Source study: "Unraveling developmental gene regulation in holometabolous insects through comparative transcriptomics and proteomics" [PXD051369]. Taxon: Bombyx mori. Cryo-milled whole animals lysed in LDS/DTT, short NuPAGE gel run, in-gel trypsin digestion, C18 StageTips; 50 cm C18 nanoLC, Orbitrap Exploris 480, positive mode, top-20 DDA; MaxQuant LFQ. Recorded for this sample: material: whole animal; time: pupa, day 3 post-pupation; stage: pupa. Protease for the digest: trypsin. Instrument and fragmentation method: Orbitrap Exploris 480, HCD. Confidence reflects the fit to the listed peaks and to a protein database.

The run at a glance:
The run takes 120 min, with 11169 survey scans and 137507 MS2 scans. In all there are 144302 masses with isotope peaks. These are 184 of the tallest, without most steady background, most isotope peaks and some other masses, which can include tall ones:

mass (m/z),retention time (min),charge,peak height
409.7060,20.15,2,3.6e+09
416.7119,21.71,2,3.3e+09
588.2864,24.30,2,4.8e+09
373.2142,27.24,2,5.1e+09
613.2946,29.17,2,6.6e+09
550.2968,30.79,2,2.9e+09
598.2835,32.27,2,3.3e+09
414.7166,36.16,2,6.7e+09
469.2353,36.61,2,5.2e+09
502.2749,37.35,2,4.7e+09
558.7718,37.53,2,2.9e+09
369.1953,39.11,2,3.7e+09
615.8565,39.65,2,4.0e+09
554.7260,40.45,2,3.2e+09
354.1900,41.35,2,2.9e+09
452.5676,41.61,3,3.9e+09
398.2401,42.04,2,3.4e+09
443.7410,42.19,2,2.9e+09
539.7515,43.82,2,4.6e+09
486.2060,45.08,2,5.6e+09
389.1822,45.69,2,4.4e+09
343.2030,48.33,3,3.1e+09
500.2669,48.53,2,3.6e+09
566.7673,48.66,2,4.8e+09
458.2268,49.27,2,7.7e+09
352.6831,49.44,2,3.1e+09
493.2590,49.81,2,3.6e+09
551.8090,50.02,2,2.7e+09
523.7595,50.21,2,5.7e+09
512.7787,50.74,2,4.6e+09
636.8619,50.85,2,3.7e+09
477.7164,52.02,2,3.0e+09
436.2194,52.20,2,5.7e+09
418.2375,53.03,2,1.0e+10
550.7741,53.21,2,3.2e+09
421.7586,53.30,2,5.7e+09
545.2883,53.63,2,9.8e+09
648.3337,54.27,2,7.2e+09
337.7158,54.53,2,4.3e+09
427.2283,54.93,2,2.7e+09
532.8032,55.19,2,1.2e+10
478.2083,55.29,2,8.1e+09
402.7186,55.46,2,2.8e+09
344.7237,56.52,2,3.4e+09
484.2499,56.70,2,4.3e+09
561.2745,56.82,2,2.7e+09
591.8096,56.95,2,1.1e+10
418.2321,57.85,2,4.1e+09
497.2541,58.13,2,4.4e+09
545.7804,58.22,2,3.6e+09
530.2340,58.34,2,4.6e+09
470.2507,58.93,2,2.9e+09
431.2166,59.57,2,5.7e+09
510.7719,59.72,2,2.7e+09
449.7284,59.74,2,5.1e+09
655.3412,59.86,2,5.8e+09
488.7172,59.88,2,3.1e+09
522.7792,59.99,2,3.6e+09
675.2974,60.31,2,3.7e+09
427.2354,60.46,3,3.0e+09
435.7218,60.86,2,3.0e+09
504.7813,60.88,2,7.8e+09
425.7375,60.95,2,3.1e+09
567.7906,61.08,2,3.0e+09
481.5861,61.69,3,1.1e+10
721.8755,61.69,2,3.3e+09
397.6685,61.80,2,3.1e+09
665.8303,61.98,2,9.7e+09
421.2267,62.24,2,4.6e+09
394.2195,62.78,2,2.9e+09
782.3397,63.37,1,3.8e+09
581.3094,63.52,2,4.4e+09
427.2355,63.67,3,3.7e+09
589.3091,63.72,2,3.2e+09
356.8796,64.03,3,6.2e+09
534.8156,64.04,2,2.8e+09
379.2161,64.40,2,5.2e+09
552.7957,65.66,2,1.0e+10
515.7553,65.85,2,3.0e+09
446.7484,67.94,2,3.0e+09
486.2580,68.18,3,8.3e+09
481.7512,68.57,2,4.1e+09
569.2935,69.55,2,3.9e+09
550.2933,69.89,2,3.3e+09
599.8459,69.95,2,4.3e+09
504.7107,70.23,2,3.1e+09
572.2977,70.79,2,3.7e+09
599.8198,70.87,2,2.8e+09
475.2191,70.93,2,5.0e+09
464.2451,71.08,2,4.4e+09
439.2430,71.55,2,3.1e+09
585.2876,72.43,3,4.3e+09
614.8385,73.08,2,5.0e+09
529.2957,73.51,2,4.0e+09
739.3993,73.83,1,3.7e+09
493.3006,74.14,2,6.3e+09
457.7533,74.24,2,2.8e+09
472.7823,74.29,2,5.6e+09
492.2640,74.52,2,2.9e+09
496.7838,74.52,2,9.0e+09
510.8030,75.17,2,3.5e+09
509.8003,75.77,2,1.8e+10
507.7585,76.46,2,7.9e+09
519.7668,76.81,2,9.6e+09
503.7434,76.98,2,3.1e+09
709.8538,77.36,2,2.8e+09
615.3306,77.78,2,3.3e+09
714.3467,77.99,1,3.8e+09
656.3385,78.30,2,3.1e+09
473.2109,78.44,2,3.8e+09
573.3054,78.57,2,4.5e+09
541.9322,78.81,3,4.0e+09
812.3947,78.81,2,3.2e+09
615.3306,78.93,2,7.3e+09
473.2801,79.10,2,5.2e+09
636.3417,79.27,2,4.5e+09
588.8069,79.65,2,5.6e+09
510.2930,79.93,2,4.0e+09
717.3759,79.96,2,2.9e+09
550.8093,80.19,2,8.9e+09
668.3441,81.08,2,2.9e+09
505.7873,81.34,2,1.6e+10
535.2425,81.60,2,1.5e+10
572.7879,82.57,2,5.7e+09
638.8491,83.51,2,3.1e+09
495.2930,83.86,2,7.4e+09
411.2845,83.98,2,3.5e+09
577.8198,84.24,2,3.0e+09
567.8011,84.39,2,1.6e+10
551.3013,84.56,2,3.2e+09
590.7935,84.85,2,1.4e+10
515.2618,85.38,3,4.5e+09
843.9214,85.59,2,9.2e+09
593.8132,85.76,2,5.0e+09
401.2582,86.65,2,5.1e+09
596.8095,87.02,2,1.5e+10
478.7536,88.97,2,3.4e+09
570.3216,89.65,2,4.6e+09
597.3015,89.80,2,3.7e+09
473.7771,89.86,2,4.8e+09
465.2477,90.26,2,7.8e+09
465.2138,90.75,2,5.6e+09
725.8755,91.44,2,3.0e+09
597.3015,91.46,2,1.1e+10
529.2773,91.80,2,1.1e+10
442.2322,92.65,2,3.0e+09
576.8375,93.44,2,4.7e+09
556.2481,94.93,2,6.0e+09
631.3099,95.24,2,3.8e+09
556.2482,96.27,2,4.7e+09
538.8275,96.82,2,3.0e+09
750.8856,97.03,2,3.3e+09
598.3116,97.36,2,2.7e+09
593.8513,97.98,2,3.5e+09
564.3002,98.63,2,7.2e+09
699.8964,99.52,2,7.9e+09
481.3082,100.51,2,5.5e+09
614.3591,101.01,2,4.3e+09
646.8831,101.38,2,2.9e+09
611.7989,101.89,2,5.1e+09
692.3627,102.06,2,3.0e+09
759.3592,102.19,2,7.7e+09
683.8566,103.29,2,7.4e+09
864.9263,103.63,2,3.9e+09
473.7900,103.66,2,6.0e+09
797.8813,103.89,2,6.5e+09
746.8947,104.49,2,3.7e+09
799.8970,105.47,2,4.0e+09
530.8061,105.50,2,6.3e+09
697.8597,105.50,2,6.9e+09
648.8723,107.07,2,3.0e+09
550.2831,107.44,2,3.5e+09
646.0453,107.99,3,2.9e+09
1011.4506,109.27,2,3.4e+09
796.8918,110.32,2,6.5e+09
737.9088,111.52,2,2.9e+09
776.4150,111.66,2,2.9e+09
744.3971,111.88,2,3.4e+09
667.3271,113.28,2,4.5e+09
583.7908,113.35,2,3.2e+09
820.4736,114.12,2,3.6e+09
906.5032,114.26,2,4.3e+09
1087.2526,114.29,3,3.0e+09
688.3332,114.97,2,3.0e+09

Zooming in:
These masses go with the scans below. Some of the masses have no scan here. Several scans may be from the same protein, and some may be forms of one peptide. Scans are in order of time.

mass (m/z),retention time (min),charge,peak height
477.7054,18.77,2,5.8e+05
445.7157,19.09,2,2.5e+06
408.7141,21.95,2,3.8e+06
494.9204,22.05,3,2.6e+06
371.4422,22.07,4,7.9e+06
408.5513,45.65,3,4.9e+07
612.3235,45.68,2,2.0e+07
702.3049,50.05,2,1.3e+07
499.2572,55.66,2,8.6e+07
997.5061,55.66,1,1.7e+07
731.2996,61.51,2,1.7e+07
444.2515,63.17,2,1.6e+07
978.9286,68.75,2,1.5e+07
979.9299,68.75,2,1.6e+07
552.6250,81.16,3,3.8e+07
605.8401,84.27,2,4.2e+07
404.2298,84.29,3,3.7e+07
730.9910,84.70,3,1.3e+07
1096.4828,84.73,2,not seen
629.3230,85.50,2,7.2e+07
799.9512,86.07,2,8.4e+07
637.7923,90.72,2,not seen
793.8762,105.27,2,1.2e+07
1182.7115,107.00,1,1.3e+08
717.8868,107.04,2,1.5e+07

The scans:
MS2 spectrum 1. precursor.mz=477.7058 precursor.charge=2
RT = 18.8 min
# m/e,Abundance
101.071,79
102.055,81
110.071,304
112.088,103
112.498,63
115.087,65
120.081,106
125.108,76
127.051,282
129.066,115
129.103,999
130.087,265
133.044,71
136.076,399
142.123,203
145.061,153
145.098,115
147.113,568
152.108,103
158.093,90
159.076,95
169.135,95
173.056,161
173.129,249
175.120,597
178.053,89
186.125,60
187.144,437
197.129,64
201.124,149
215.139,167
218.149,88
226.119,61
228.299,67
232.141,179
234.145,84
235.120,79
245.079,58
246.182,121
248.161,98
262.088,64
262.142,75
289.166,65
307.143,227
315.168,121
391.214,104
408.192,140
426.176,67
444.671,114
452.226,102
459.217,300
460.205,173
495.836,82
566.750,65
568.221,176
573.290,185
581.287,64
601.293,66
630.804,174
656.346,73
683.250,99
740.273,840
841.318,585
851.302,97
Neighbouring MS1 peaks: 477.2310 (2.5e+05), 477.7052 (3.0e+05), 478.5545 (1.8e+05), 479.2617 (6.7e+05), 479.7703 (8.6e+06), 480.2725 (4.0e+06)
Possible sequences: {"LTGDC(cam)TC(cam)K": "99%"}
From: Laminin subunit alpha (A0A8R2LYW9)
Ions assigned: 129.103 y1-H2O, 130.087 y1-NH3, 133.044 Imm-C(cam), 147.113 y1, 187.144 a2, 197.129 b2-H2O, 215.139 b2, 307.143 y2, 408.192 y3, 568.221 y4, 683.250 y5, 740.273 y6, 841.318 y7

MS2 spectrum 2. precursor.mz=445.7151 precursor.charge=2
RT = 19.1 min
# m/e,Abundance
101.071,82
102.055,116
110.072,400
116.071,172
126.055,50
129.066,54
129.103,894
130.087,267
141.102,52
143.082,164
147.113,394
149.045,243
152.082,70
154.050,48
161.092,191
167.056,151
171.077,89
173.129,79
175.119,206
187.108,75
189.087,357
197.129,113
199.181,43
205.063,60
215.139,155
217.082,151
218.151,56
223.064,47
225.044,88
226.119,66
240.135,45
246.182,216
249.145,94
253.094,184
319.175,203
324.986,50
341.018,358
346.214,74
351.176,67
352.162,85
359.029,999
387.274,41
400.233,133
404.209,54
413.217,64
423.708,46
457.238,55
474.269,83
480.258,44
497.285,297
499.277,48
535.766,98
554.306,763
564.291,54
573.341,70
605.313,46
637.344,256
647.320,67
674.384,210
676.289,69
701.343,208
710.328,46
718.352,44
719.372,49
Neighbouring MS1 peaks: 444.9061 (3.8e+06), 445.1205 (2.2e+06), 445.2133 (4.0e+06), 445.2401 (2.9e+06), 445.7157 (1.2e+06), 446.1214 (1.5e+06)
Possible sequences: {"STM(ox)GPPQR picked at isotope +1": "80%", "something else": "20%"}
Ions assigned: 101.071 Imm-Q, 161.092 a2, 171.077 b2-H2O, 175.119 y1, 189.087 b2, 249.145 y4^2, 319.175 y6-CH4SO^2, 351.176 y6^2, 400.233 y3, 413.217 prec-CH4SO^2, 480.258 y4-NH3, 497.285 y4, 554.306 y5, 637.344 y6-CH4SO, 701.343 y6

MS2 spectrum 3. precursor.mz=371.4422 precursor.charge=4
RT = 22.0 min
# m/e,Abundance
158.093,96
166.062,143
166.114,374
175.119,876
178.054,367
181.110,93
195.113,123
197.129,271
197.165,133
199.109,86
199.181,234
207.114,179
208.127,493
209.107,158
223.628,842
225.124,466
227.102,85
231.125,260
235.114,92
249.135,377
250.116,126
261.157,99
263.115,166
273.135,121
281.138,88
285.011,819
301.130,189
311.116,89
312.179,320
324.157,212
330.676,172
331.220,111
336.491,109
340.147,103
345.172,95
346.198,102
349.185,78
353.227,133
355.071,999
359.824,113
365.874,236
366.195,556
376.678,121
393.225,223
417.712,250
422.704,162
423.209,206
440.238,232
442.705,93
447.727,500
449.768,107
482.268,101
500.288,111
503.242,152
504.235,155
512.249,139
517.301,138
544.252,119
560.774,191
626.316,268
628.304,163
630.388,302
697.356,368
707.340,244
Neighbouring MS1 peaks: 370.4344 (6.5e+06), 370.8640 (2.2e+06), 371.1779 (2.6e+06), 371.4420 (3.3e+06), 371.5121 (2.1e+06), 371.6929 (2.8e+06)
Possible sequences: {"KHPPEYAVDDRR": "99%"}
From: Laminin subunit alpha (A0A8R2LYW9)
Ions assigned: 158.093 y1-NH3, 166.114 y2^2, 175.119 y1, 223.628 y3^2, 249.135 b2-NH3, 281.138 y4^2, 324.157 internal PPE, 330.676 y5^2, 331.220 y2, 366.195 y6^2, 447.727 y7^2, 503.242 y8-H2O^2, 512.249 y8^2, 544.252 y4-NH3, 560.774 y9^2

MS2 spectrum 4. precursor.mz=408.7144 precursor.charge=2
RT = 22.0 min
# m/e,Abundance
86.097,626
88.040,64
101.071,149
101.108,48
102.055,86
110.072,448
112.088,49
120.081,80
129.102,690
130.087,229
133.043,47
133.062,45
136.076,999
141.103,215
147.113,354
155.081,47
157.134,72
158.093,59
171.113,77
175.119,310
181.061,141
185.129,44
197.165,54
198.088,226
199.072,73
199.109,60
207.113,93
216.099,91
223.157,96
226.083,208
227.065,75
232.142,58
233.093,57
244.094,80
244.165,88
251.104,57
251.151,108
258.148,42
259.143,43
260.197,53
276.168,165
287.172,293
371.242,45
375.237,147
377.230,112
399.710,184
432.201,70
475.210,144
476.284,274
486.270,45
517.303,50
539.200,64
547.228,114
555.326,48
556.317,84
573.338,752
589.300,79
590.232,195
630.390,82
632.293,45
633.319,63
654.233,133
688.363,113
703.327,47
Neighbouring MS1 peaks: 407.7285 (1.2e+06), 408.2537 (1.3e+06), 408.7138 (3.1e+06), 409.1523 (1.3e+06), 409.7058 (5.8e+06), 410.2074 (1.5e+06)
Possible sequences: {"QDPTVTR": "99%"}
From: Laminin subunit alpha (A0A8R2LYW9)
Ions assigned: 88.040 Imm-D, 101.071 a1, 112.088 Imm-R-NH3, 158.093 y1-NH3, 175.119 y1, 216.099 a2, 226.083 b2-H2O, 227.065 b2-NH3, 244.094 b2, 259.143 y2-NH3, 276.168 y2, 287.172 y5^2, 375.237 y3, 399.710 prec-H2O^2, 476.284 y4, 555.326 y5-H2O, 556.317 y5-NH3, 573.338 y5, 688.363 y6

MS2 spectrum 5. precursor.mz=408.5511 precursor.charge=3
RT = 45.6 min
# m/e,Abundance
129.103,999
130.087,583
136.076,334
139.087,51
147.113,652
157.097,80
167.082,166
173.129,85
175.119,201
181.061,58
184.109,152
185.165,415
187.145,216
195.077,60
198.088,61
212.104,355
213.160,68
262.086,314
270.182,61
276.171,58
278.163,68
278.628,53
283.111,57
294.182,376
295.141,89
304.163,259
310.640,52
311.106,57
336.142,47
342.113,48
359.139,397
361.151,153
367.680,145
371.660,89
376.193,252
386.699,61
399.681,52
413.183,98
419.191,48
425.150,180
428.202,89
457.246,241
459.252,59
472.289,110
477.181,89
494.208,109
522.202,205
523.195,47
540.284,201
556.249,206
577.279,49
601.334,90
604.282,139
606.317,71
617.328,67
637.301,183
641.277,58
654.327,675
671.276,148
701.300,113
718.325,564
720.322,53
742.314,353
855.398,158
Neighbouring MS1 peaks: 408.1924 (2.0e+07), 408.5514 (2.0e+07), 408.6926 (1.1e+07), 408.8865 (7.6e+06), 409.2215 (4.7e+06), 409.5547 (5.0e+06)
Possible sequences: {"LVGVIADHDER": "99%"}
From: Laminin subunit alpha (A0A8R2LYW9)
Ions assigned: 175.119 y1, 185.165 a2, 213.160 b2, 270.182 b3, 278.628 y4^2, 304.163 y2, 336.142 y5^2, 371.660 y6^2, 419.191 y3, 428.202 y7^2, 556.249 y4, 671.276 y5, 742.314 y6, 855.398 y7

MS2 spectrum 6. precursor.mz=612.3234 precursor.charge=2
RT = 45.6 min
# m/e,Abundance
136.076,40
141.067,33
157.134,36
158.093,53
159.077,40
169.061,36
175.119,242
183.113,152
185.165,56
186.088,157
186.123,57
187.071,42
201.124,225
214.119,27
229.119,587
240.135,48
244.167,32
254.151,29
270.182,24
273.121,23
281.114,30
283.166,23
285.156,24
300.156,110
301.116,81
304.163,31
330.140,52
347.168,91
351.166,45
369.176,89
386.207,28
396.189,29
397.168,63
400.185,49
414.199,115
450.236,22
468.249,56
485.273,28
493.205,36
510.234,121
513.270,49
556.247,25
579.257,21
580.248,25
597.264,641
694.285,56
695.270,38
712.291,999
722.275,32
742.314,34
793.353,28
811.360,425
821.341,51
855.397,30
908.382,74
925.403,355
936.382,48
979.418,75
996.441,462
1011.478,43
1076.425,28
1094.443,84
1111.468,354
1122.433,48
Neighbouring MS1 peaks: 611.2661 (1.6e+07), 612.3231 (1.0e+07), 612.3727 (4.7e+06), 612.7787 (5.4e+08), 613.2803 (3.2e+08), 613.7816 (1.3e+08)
The same neutral mass as scan 5, at another charge and at about the same time. The peaks in common include scan 5's b3, y1, y2, y4, y6 and y7.
Possible sequences: {"LVGVIADHDER": "90%"}
From: Laminin subunit alpha (A0A8R2LYW9)
Ions assigned: 158.093 y1-NH3, 175.119 y1, 185.165 a2, 270.182 b3, 304.163 y2, 556.247 y4, 742.314 y6, 855.397 y7
Probable co-eluting peptide: LDANVDSYGDR (2+), giving 229.119 b2, 300.156 b3, 347.168 y3, 414.199 b4, 510.234 y4, 513.270 b5, 597.264 y5, 712.291 y6, 811.360 y7, 925.403 y8, 996.441 y9, 1111.468 y10

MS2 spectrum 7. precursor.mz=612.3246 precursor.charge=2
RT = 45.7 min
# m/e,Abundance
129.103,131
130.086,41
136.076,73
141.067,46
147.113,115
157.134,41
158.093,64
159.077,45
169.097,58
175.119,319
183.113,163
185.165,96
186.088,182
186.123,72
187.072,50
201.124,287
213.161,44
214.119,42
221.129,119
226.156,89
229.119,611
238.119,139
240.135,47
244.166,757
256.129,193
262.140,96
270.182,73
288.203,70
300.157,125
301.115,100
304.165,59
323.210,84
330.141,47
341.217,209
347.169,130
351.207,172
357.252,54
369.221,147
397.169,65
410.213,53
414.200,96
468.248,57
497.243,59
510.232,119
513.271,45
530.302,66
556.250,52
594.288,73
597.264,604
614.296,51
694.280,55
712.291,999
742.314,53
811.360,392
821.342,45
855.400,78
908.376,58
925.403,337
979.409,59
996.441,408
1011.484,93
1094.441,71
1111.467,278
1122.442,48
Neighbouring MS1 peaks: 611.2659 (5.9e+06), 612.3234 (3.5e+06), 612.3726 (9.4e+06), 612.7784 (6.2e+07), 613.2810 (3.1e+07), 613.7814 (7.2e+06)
The same precursor as scan 6 and at about the same time. Shared peaks include scan 6's b3, y1, y2, y4, y6 and y7.
Possible sequences: {"LVGVIADHDER": "90%"}
From: Laminin subunit alpha (A0A8R2LYW9)
Ions assigned: 158.093 y1-NH3, 175.119 y1, 185.165 a2, 213.161 b2, 270.182 b3, 304.165 y2, 497.243 y9-H2O^2, 556.250 y4, 742.314 y6, 855.400 y7, 1011.484 y9
Probable co-eluting peptide: LDANVDSYGDR (2+), giving 229.119 b2, 300.157 b3, 347.169 y3, 414.200 b4, 510.232 y4, 513.271 b5, 597.264 y5, 712.291 y6, 811.360 y7, 925.403 y8, 996.441 y9, 1111.467 y10

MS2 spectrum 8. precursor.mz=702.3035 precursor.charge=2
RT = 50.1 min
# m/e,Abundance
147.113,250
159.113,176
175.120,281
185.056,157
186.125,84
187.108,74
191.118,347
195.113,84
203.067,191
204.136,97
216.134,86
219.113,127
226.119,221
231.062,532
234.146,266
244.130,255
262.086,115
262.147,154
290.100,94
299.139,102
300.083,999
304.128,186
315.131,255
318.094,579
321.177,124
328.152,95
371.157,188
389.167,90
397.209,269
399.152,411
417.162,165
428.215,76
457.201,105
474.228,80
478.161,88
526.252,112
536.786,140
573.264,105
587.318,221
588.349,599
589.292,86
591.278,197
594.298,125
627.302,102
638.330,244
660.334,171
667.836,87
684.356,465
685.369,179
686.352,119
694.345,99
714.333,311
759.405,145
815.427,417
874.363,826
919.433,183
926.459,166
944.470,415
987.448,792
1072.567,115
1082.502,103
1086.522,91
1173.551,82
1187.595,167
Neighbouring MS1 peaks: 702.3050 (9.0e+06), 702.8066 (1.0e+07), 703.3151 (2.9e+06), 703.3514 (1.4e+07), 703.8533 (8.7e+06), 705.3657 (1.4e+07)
Possible sequences: {"DDSVIC(cam)STEYSK": "99%"}
From: Laminin subunit alpha (A0A8R2LYW9)
Ions assigned: 147.113 y1, 159.113 internal SV-CO, 187.108 internal SV, 203.067 a2, 216.134 y2-H2O, 231.062 b2, 234.146 y2, 290.100 a3, 300.083 b3-H2O, 318.094 b3, 389.167 a4, 397.209 y3, 399.152 b4-H2O, 417.162 b4, 478.161 internal C(cam)STE, 526.252 y4, 627.302 y5, 714.333 y6, 874.363 y7, 987.448 y8, 1086.522 y9, 1173.551 y10

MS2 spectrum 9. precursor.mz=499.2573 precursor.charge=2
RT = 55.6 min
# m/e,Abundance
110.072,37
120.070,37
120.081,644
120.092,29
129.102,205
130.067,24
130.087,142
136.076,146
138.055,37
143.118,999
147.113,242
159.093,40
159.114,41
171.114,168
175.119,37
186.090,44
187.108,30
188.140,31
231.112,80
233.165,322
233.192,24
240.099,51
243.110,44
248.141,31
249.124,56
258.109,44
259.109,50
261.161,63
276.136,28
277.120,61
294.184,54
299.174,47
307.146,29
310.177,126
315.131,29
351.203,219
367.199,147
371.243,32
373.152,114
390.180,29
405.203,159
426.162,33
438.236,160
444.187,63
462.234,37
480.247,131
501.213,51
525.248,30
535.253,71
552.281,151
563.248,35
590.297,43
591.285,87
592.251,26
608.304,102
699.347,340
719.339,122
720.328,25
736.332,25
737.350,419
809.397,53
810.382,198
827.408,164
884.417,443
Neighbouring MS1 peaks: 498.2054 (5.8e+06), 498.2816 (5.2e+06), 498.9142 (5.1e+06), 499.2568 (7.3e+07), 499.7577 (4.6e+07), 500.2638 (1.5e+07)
Possible sequences: {"GLQFNAGYK": "90%"}
Ions assigned: 120.081 Imm-F, 129.102 y1-H2O, 130.087 y1-NH3, 136.076 Imm-Y, 143.118 a2, 147.113 y1, 171.114 b2, 186.090 internal NA, 243.110 internal NAG, 248.141 internal QF-CO, 276.136 internal QF, 299.174 b3, 310.177 y2, 367.199 y3, 390.180 internal QFN, 438.236 y4, 462.234 y8-NH3^2, 535.253 y5-NH3, 552.281 y5, 699.347 y6, 810.382 y7-NH3, 827.408 y7

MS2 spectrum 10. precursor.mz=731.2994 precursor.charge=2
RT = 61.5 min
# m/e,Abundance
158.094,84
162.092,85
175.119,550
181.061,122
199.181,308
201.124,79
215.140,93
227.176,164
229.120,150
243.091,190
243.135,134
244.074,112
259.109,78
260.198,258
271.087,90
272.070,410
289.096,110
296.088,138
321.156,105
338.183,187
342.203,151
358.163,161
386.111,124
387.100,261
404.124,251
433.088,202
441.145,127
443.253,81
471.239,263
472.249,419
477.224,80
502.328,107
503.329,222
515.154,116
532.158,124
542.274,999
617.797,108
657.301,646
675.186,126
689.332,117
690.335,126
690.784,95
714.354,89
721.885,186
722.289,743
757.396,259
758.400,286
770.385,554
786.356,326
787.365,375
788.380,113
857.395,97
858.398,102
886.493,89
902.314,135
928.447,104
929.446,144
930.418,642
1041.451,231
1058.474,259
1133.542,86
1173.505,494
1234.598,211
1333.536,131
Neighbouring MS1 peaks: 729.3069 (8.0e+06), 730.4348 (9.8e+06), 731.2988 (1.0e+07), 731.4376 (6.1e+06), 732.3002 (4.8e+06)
Possible sequences: {"QC(cam)DQC(cam)LDGFYR": "99%"}
From: Laminin subunit alpha (A0A8R2LYW9)
Ions assigned: 158.094 y1-NH3, 175.119 y1, 201.124 internal LD-CO, 229.120 internal LD, 271.087 b2-H2O, 272.070 b2-NH3, 289.096 b2, 321.156 y2-NH3, 338.183 y2, 386.111 b3-H2O, 387.100 b3-NH3, 404.124 b3, 515.154 b4-NH3, 542.274 y4, 657.301 y5, 675.186 b5-NH3, 722.289 prec-H2O^2, 770.385 y6, 902.314 b7-H2O, 930.418 y7, 1041.451 y8-NH3, 1058.474 y8, 1173.505 y9, 1333.536 y10

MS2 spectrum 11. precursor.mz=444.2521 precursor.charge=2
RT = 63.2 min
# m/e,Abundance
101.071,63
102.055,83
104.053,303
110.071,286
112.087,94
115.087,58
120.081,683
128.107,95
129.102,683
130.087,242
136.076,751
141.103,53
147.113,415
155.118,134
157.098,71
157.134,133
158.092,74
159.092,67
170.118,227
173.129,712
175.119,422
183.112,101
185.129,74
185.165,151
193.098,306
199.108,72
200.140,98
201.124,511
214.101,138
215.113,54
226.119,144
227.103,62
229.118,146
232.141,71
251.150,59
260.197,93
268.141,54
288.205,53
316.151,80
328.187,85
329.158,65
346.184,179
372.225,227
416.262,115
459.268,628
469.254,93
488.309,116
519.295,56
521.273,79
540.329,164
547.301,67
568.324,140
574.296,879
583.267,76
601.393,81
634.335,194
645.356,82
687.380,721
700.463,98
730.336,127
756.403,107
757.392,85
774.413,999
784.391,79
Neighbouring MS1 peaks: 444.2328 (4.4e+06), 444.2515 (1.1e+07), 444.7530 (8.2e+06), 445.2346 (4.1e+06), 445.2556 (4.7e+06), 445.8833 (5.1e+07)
Possible sequences: {"LSLDINGR": "99%"}
From: Laminin subunit alpha (A0A8R2LYW9)
Ions assigned: 112.087 Imm-R-NH3, 158.092 y1-NH3, 173.129 a2, 175.119 y1, 183.112 b2-H2O, 201.124 b2, 215.113 y2-NH3, 229.118 internal LD, 232.141 y2, 316.151 internal SLD, 329.158 y3-NH3, 346.184 y3, 459.268 y4, 574.296 y5, 687.380 y6, 756.403 y7-H2O, 757.392 y7-NH3, 774.413 y7

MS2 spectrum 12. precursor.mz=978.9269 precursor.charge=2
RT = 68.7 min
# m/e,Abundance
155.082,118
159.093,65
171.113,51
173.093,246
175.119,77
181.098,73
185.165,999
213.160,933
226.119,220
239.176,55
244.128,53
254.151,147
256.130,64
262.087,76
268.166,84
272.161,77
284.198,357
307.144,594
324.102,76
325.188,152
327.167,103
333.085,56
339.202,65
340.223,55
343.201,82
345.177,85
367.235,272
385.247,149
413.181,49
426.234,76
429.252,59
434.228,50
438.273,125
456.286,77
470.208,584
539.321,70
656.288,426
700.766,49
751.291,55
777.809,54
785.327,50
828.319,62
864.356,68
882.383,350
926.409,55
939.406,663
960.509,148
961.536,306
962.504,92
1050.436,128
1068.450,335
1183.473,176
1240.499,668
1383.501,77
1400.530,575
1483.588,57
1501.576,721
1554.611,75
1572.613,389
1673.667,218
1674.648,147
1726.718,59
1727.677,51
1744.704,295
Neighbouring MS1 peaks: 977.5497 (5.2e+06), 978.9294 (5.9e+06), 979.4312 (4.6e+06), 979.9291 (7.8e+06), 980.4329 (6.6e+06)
Possible sequences: {"IVATATC(cam)GDEGPEWYC(cam)K": "99%"}
From: Laminin subunit alpha (A0A8R2LYW9)
Ions assigned: 155.082 internal GP, 159.093 Imm-W, 171.113 internal VA, 173.093 internal AT, 185.165 a2, 213.160 b2, 226.119 internal ATA-H2O, 244.128 internal ATA, 254.151 internal VAT-H2O, 262.087 internal TC(cam), 272.161 internal VAT, 284.198 b3, 307.144 y2, 324.102 internal YC(cam), 333.085 internal C(cam)GD, 343.201 internal VATA, 345.177 internal ATAT, 367.235 b4-H2O, 385.247 b4, 413.181 internal PEW, 438.273 b5-H2O, 456.286 b5, 470.208 y3, 539.321 b6-H2O, 656.288 y4, 700.766 y11^2, 751.291 y12^2, 777.809 y13-H2O^2, 785.327 y5, 882.383 y6, 939.406 y7, 1050.436 y8-H2O, 1068.450 y8, 1183.473 y9, 1240.499 y10, 1383.501 y11-NH3, 1400.530 y11, 1501.576 y12, 1554.611 y13-H2O, 1572.613 y13, 1673.667 y14, 1727.677 y15-NH3, 1744.704 y15

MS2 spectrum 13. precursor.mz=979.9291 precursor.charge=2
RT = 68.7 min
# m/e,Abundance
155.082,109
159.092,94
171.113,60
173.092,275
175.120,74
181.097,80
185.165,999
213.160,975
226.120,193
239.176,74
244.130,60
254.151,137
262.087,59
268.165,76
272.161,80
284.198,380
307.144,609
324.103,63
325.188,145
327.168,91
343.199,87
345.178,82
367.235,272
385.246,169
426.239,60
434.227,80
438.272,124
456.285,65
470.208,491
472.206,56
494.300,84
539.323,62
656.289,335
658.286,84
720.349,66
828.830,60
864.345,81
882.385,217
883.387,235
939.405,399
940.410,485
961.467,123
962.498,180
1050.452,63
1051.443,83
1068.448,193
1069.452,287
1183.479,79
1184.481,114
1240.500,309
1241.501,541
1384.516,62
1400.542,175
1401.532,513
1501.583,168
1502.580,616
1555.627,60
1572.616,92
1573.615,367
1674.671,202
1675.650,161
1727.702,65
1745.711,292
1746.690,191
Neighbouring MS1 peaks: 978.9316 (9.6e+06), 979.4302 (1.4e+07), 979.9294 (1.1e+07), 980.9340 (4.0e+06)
Possible sequences: {"IVATATC(cam)GDEGPEWYC(cam)K picked at isotope +2": "99%"}
From: Laminin subunit alpha (A0A8R2LYW9)
Ions assigned: 155.082 internal GP, 159.092 Imm-W, 171.113 internal VA, 173.092 internal AT, 185.165 a2, 213.160 b2, 226.120 internal ATA-H2O, 244.130 internal ATA, 254.151 internal VAT-H2O, 262.087 internal TC(cam), 272.161 internal VAT, 284.198 b3, 307.144 y2, 324.103 internal YC(cam), 343.199 internal VATA, 345.178 internal ATAT, 367.235 b4-H2O, 385.246 b4, 438.272 b5-H2O, 456.285 b5, 470.208 y3, 539.323 b6-H2O, 656.289 y4, 864.345 y15-NH3^2, 882.385 y6, 883.387 y6 M+1, 939.405 y7, 940.410 y7 M+1, 1068.448 y8, 1069.452 y8 M+1, 1183.479 y9, 1184.481 y9 M+1, 1240.500 y10, 1241.501 y10 M+1, 1400.542 y11, 1501.583 y12, 1502.580 y12 M+1, 1572.616 y13, 1573.615 y13 M+1

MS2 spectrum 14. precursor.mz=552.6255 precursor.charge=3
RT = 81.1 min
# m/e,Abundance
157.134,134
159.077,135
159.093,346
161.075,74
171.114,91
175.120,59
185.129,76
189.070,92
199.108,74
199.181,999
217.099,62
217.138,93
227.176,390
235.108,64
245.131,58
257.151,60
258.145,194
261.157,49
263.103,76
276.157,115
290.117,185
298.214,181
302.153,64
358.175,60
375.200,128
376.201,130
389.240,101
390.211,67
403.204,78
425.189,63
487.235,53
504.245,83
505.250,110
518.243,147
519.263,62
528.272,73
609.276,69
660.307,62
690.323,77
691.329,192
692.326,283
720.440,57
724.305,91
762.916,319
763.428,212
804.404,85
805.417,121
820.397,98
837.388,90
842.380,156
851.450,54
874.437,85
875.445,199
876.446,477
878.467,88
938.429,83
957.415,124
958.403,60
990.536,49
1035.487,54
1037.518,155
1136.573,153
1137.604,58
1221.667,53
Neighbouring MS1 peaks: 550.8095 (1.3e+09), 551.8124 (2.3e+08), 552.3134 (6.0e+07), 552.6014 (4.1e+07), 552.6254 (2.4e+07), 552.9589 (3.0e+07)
Possible sequences: {"MGNSPRPELWVLEK": "45%", "something else": "55%"}
From: Laminin subunit alpha (A0A8R2LYW9), if the peptide is right
Ions assigned: 159.093 Imm-W, 161.075 a2, 189.070 b2, 258.145 y2-H2O, 276.157 y2, 389.240 y3, 762.916 y13^2

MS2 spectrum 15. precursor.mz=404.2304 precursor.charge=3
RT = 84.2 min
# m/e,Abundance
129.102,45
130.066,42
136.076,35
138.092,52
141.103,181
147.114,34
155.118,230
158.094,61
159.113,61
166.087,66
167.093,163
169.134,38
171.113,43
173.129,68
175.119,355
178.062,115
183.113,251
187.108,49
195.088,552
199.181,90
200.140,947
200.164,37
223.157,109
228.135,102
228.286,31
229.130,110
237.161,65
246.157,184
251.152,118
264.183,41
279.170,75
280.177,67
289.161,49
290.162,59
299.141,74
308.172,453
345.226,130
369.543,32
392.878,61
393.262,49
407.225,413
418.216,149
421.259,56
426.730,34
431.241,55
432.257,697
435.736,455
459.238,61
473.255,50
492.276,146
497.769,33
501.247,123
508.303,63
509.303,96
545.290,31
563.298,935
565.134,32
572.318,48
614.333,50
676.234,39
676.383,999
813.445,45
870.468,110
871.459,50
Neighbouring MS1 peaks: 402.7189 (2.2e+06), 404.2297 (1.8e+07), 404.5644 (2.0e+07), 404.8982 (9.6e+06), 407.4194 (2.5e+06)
Possible sequences: {"NLLGHLMSVAR": "99%"}
From: Laminin subunit alpha (A0A8R2LYW9)
Ions assigned: 158.094 y1-NH3, 159.113 internal SV-CO, 167.093 internal GH-CO, 171.113 internal LG, 175.119 y1, 187.108 internal SV, 195.088 internal GH, 200.140 a2, 223.157 internal HL-CO, 228.135 b2, 229.130 y2-NH3, 246.157 y2, 251.152 internal HL, 308.172 internal LGH, 345.226 y3, 407.225 y7^2, 421.259 internal LLGH, 426.730 y8-H2O^2, 432.257 y4, 435.736 y8^2, 492.276 y9^2, 545.290 y5-H2O, 563.298 y5, 676.383 y6, 813.445 y7, 870.468 y8

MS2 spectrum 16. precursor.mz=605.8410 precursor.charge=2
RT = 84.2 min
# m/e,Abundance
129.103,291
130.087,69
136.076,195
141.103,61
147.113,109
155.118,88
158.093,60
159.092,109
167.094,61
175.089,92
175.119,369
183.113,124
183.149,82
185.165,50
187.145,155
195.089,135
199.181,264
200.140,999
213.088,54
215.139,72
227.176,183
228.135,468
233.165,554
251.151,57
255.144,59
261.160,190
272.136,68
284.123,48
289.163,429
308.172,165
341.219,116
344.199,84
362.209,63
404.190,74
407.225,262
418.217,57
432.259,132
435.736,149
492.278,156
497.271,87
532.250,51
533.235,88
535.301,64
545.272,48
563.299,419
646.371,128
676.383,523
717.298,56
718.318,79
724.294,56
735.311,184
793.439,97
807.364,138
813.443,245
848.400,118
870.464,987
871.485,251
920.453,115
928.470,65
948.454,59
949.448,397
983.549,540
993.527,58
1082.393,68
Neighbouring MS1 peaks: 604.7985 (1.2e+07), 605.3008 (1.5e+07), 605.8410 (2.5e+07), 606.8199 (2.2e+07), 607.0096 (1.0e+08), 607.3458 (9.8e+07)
Same neutral mass as scan 15, at another charge and at about the same time. Recurring here: scan 15's y4, y5, y6, y7, y7^2, y8, y8^2 and y9^2.
Possible sequences: {"NLLGHLMSVAR": "99%"}
From: Laminin subunit alpha (A0A8R2LYW9)
Ions assigned: 158.093 y1-NH3, 167.094 internal GH-CO, 175.119 y1, 195.089 internal GH, 199.181 internal LL-CO, 200.140 a2, 227.176 internal LL, 228.135 b2, 251.151 internal HL, 308.172 internal LGH, 341.219 b3, 407.225 y7^2, 432.259 y4, 435.736 y8^2, 492.278 y9^2, 535.301 b5, 563.299 y5, 676.383 y6, 813.443 y7, 870.464 y8, 983.549 y9

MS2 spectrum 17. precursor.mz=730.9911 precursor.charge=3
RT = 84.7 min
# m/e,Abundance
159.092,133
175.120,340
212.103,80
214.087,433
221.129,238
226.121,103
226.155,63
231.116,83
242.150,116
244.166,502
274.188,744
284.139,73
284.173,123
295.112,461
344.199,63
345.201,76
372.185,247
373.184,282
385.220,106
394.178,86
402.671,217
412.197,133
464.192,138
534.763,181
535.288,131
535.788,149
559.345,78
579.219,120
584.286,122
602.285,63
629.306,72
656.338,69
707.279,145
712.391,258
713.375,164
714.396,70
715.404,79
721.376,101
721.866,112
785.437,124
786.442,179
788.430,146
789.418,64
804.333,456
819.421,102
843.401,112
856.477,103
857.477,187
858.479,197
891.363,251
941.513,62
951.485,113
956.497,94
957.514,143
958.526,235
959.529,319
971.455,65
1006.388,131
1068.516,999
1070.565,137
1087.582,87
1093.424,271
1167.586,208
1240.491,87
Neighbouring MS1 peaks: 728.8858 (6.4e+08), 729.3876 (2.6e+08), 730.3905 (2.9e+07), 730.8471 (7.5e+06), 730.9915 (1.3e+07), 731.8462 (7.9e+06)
Possible sequences: {"TFKPWQYFSDSPQDC(cam)ER": "99%"}
From: Laminin subunit alpha (A0A8R2LYW9)
Ions assigned: 159.092 Imm-W, 175.120 y1, 221.129 a2, 231.116 b2-H2O, 402.671 y6^2, 412.197 internal PWQ, 464.192 y3, 579.219 y4, 584.286 b9-H2O^2, 707.279 y5, 804.333 y6, 891.363 y7, 951.485 b7, 1006.388 y8, 1093.424 y9, 1240.491 y10
Probable co-eluting peptide: FM(ox)VPQFETQYR (2+), giving 295.112 b2, 394.178 b3, 843.401 y6, 971.455 y7, 1068.516 y8, 1167.586 y9

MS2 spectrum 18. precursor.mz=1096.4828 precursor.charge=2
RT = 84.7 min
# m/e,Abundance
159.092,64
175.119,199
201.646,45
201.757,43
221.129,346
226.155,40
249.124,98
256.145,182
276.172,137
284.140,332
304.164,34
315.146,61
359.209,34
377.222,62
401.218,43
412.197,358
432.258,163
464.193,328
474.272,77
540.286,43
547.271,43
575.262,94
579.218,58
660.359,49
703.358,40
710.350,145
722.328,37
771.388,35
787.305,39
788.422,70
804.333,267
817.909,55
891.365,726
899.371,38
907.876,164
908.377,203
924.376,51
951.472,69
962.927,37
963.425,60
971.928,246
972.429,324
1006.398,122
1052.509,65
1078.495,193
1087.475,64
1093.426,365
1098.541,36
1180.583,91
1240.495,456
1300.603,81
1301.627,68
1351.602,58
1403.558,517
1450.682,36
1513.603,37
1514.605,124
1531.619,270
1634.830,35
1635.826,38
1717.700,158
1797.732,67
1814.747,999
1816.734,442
Possible sequences: {"TFKPWQYFSDSPQDC(cam)ER picked at isotope +1": "99%"}
From: Laminin subunit alpha (A0A8R2LYW9)
Ions assigned: 159.092 Imm-W, 175.119 y1, 221.129 a2, 226.155 internal KP, 249.124 b2, 256.145 internal PW-CO, 276.172 internal FK, 284.140 internal PW, 304.164 y2, 315.146 internal WQ, 359.209 b3-H2O, 377.222 b3, 412.197 internal PWQ, 464.193 y3, 474.272 b4, 575.262 internal PWQY, 579.218 y4, 660.359 b5, 722.328 internal PWQYF, 771.388 b6-NH3, 787.305 y6-NH3, 804.333 y6, 891.365 y7, 899.371 y14-NH3^2, 907.876 y14^2, 908.377 y14^2 M+1, 951.472 b7, 962.927 y15-H2O^2, 963.425 y15-H2O^2 M+1, 971.928 y15^2, 972.429 y15^2 M+1, 1006.398 y8, 1087.475 prec-NH3^2, 1093.426 y9, 1098.541 b8, 1240.495 y10, 1300.603 b10, 1403.558 y11, 1513.603 y12-H2O, 1514.605 y12-H2O M+1, 1531.619 y12, 1717.700 y13, 1797.732 y14-NH3, 1814.747 y14

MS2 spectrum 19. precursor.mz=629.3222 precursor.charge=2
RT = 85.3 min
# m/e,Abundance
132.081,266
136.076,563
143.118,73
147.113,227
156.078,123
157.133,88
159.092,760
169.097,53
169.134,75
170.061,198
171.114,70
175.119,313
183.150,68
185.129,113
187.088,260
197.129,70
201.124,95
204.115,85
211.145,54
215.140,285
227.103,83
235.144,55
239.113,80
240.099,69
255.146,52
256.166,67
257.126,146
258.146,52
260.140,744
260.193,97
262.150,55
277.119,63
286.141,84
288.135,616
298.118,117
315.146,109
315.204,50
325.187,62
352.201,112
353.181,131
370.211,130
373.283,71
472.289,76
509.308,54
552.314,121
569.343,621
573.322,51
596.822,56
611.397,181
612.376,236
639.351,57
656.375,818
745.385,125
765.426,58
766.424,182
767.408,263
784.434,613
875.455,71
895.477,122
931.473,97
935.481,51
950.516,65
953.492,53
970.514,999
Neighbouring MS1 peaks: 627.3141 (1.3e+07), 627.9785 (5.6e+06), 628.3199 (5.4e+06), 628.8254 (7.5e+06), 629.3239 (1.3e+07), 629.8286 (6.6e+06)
Possible sequences: {"TWWQSPPLSR": "99%"}
From: Laminin subunit alpha (A0A8R2LYW9)
Ions assigned: 159.092 Imm-W, 175.119 y1, 183.150 internal PL-CO, 201.124 internal LS, 211.145 internal PL, 260.140 a2, 262.150 y2, 288.135 b2, 315.146 internal WQ, 472.289 y4, 552.314 y5-NH3, 569.343 y5, 639.351 y6-NH3, 656.375 y6, 766.424 y7-H2O, 767.408 y7-NH3, 784.434 y7, 953.492 y8-NH3, 970.514 y8

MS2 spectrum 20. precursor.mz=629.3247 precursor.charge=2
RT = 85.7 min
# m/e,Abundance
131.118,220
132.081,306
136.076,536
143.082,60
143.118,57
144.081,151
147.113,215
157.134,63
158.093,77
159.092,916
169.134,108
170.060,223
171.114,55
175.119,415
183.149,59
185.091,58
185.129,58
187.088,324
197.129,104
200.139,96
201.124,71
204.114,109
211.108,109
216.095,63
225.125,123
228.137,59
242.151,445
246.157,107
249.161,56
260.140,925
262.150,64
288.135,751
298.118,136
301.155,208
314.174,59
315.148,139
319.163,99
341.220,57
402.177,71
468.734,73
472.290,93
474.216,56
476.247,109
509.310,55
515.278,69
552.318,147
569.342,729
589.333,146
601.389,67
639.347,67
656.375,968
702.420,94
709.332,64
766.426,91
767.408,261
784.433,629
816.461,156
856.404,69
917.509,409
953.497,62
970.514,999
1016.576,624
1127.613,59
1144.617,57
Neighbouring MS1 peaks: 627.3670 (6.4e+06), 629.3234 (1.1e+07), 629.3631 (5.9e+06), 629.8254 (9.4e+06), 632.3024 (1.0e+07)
The same precursor as scan 19 and at about the same time. Shared peaks include that scan's b2, y1, y2, y4, y5, y6, y7 and y8.
Possible sequences: {"TWWQSPPLSR": "99%"}
From: Laminin subunit alpha (A0A8R2LYW9)
Ions assigned: 158.093 y1-NH3, 159.092 Imm-W, 175.119 y1, 185.091 internal SP, 201.124 internal LS, 260.140 a2, 262.150 y2, 288.135 b2, 315.148 internal WQ, 402.177 internal WQS, 472.290 y4, 474.216 b3, 552.318 y5-NH3, 569.342 y5, 639.347 y6-NH3, 656.375 y6, 766.426 y7-H2O, 767.408 y7-NH3, 784.433 y7, 970.514 y8

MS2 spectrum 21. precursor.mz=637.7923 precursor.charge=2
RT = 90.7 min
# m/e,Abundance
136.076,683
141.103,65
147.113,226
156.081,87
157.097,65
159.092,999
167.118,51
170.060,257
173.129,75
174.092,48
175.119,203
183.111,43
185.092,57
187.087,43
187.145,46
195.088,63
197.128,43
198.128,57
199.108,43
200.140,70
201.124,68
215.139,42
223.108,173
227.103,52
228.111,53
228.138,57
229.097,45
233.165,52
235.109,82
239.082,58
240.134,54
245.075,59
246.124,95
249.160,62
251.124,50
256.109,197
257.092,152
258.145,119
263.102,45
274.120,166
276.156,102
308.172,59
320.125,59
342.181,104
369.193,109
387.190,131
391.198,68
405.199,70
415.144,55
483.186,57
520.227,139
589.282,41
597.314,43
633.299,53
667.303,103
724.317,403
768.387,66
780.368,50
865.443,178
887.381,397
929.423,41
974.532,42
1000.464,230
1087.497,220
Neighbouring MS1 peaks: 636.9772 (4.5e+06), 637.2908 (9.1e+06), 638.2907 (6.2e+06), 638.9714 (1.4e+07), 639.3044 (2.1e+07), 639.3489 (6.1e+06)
Possible sequences: {"WSLYGFDEEK picked at isotope +1": "99%"}
From: Peptidase M3A/M3B catalytic domain-containing protein (A0A8R1WQU7)
Ions assigned: 136.076 Imm-Y, 147.113 y1, 159.092 Imm-W, 173.129 internal SL-CO, 201.124 internal SL, 235.109 internal FD-CO, 245.075 internal DE, 246.124 a2, 256.109 b2-H2O, 258.145 y2-H2O, 263.102 internal FD, 274.120 b2, 276.156 y2, 320.125 internal GFD, 369.193 b3-H2O, 387.190 y3-H2O, 405.199 y3, 483.186 internal YGFD, 520.227 y4, 589.282 b5-H2O, 724.317 y6, 887.381 y7, 1000.464 y8, 1087.497 y9

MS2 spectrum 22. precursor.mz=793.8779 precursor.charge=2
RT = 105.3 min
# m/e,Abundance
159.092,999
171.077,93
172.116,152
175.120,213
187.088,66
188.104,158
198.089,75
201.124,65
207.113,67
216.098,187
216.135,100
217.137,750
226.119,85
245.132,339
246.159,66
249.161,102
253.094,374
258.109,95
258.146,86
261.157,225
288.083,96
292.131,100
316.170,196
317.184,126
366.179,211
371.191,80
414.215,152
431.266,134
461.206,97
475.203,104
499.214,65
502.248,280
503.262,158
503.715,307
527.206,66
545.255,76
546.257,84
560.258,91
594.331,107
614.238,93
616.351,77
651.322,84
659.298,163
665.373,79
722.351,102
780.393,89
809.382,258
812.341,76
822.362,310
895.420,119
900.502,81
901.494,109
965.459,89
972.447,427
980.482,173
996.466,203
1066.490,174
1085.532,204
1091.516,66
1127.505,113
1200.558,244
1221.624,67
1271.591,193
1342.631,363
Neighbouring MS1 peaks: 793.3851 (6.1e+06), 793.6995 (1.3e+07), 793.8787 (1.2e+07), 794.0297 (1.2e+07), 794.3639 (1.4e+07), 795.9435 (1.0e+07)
Possible sequences: {"MIAADIYSAFEEAR": "99%"}
From: Peptidase M3A/M3B catalytic domain-containing protein (A0A8R1WQU7)
Ions assigned: 175.120 y1, 217.137 a2, 245.132 b2, 246.159 y2, 258.109 internal AAD, 316.170 b3, 371.191 internal IAAD, 722.351 y6, 809.382 y7, 972.447 y8, 1085.532 y9, 1200.558 y10, 1271.591 y11, 1342.631 y12

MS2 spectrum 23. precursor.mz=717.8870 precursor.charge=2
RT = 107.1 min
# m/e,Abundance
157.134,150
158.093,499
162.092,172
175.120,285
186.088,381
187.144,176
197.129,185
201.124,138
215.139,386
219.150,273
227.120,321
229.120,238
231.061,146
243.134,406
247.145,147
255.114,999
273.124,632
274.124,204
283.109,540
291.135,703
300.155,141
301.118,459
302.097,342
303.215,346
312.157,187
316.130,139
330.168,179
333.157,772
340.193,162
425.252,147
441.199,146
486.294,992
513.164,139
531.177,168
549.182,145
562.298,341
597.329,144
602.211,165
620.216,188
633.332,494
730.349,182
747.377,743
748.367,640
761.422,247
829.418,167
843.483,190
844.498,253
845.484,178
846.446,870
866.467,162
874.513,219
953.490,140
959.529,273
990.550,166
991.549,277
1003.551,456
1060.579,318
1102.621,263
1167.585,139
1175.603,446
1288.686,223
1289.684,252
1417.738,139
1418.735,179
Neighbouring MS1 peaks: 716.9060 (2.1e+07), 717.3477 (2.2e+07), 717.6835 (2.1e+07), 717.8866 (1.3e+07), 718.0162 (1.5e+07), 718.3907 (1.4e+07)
Possible sequences: {"NAFVEIFQPLEK": "99%"}
From: Peptidase M3A/M3B catalytic domain-containing protein (A0A8R1WQU7)
Ions assigned: 158.093 a2, 186.088 b2, 316.130 b3-NH3, 333.157 b3, 486.294 y4, 597.329 y5-NH3, 761.422 y6, 874.513 y7, 1003.551 y8, 1102.621 y9

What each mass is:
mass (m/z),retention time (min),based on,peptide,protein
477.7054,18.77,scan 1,LTGDC(cam)TC(cam)K,Laminin subunit alpha (A0A8R2LYW9)
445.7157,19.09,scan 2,STM(ox)GPPQR picked at isotope +1 (uncertain),-
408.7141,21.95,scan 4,QDPTVTR,Laminin subunit alpha (A0A8R2LYW9)
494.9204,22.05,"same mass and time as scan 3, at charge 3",KHPPEYAVDDRR,Laminin subunit alpha (A0A8R2LYW9)
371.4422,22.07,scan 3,KHPPEYAVDDRR,Laminin subunit alpha (A0A8R2LYW9)
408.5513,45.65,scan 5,LVGVIADHDER,Laminin subunit alpha (A0A8R2LYW9)
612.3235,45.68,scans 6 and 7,LVGVIADHDER,Laminin subunit alpha (A0A8R2LYW9)
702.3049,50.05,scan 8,DDSVIC(cam)STEYSK,Laminin subunit alpha (A0A8R2LYW9)
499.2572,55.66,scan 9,GLQFNAGYK,-
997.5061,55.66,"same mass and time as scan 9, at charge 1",GLQFNAGYK,-
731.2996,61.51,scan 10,QC(cam)DQC(cam)LDGFYR,Laminin subunit alpha (A0A8R2LYW9)
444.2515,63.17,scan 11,LSLDINGR,Laminin subunit alpha (A0A8R2LYW9)
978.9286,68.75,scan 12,IVATATC(cam)GDEGPEWYC(cam)K,Laminin subunit alpha (A0A8R2LYW9)
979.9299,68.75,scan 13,IVATATC(cam)GDEGPEWYC(cam)K picked at isotope +2,Laminin subunit alpha (A0A8R2LYW9)
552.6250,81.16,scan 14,MGNSPRPELWVLEK (only a guess),"Laminin subunit alpha (A0A8R2LYW9), if the peptide is right"
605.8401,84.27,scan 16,NLLGHLMSVAR,Laminin subunit alpha (A0A8R2LYW9)
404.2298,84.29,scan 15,NLLGHLMSVAR,Laminin subunit alpha (A0A8R2LYW9)
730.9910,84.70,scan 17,TFKPWQYFSDSPQDC(cam)ER,Laminin subunit alpha (A0A8R2LYW9)
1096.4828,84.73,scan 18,TFKPWQYFSDSPQDC(cam)ER picked at isotope +1,Laminin subunit alpha (A0A8R2LYW9)
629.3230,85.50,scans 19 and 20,TWWQSPPLSR,Laminin subunit alpha (A0A8R2LYW9)
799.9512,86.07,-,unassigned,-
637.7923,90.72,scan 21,WSLYGFDEEK picked at isotope +1,Peptidase M3A/M3B catalytic domain-containing protein (A0A8R1WQU7)
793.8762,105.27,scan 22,MIAADIYSAFEEAR,Peptidase M3A/M3B catalytic domain-containing protein (A0A8R1WQU7)
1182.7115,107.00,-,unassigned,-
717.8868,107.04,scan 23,NAFVEIFQPLEK,Peptidase M3A/M3B catalytic domain-containing protein (A0A8R1WQU7)

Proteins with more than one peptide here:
- Scans 1, 3, 4, 5, 6, 7, 8, 10, 11, 12, 13, 15, 16, 17, 18, 19 and 20: 11 peptides of Laminin subunit alpha (A0A8R2LYW9). These scans cover residues 35-62, 80-101, 147-163, 176-187, 234-251, 346-353, 501-508 and 759-769 of its 3691 residues. Scan 14 may belong here too.
- Scans 21, 22 and 23: 3 peptides of Peptidase M3A/M3B catalytic domain-containing protein (A0A8R1WQU7). These scans cover residues 88-99, 379-388 and 654-667 of its 724 residues.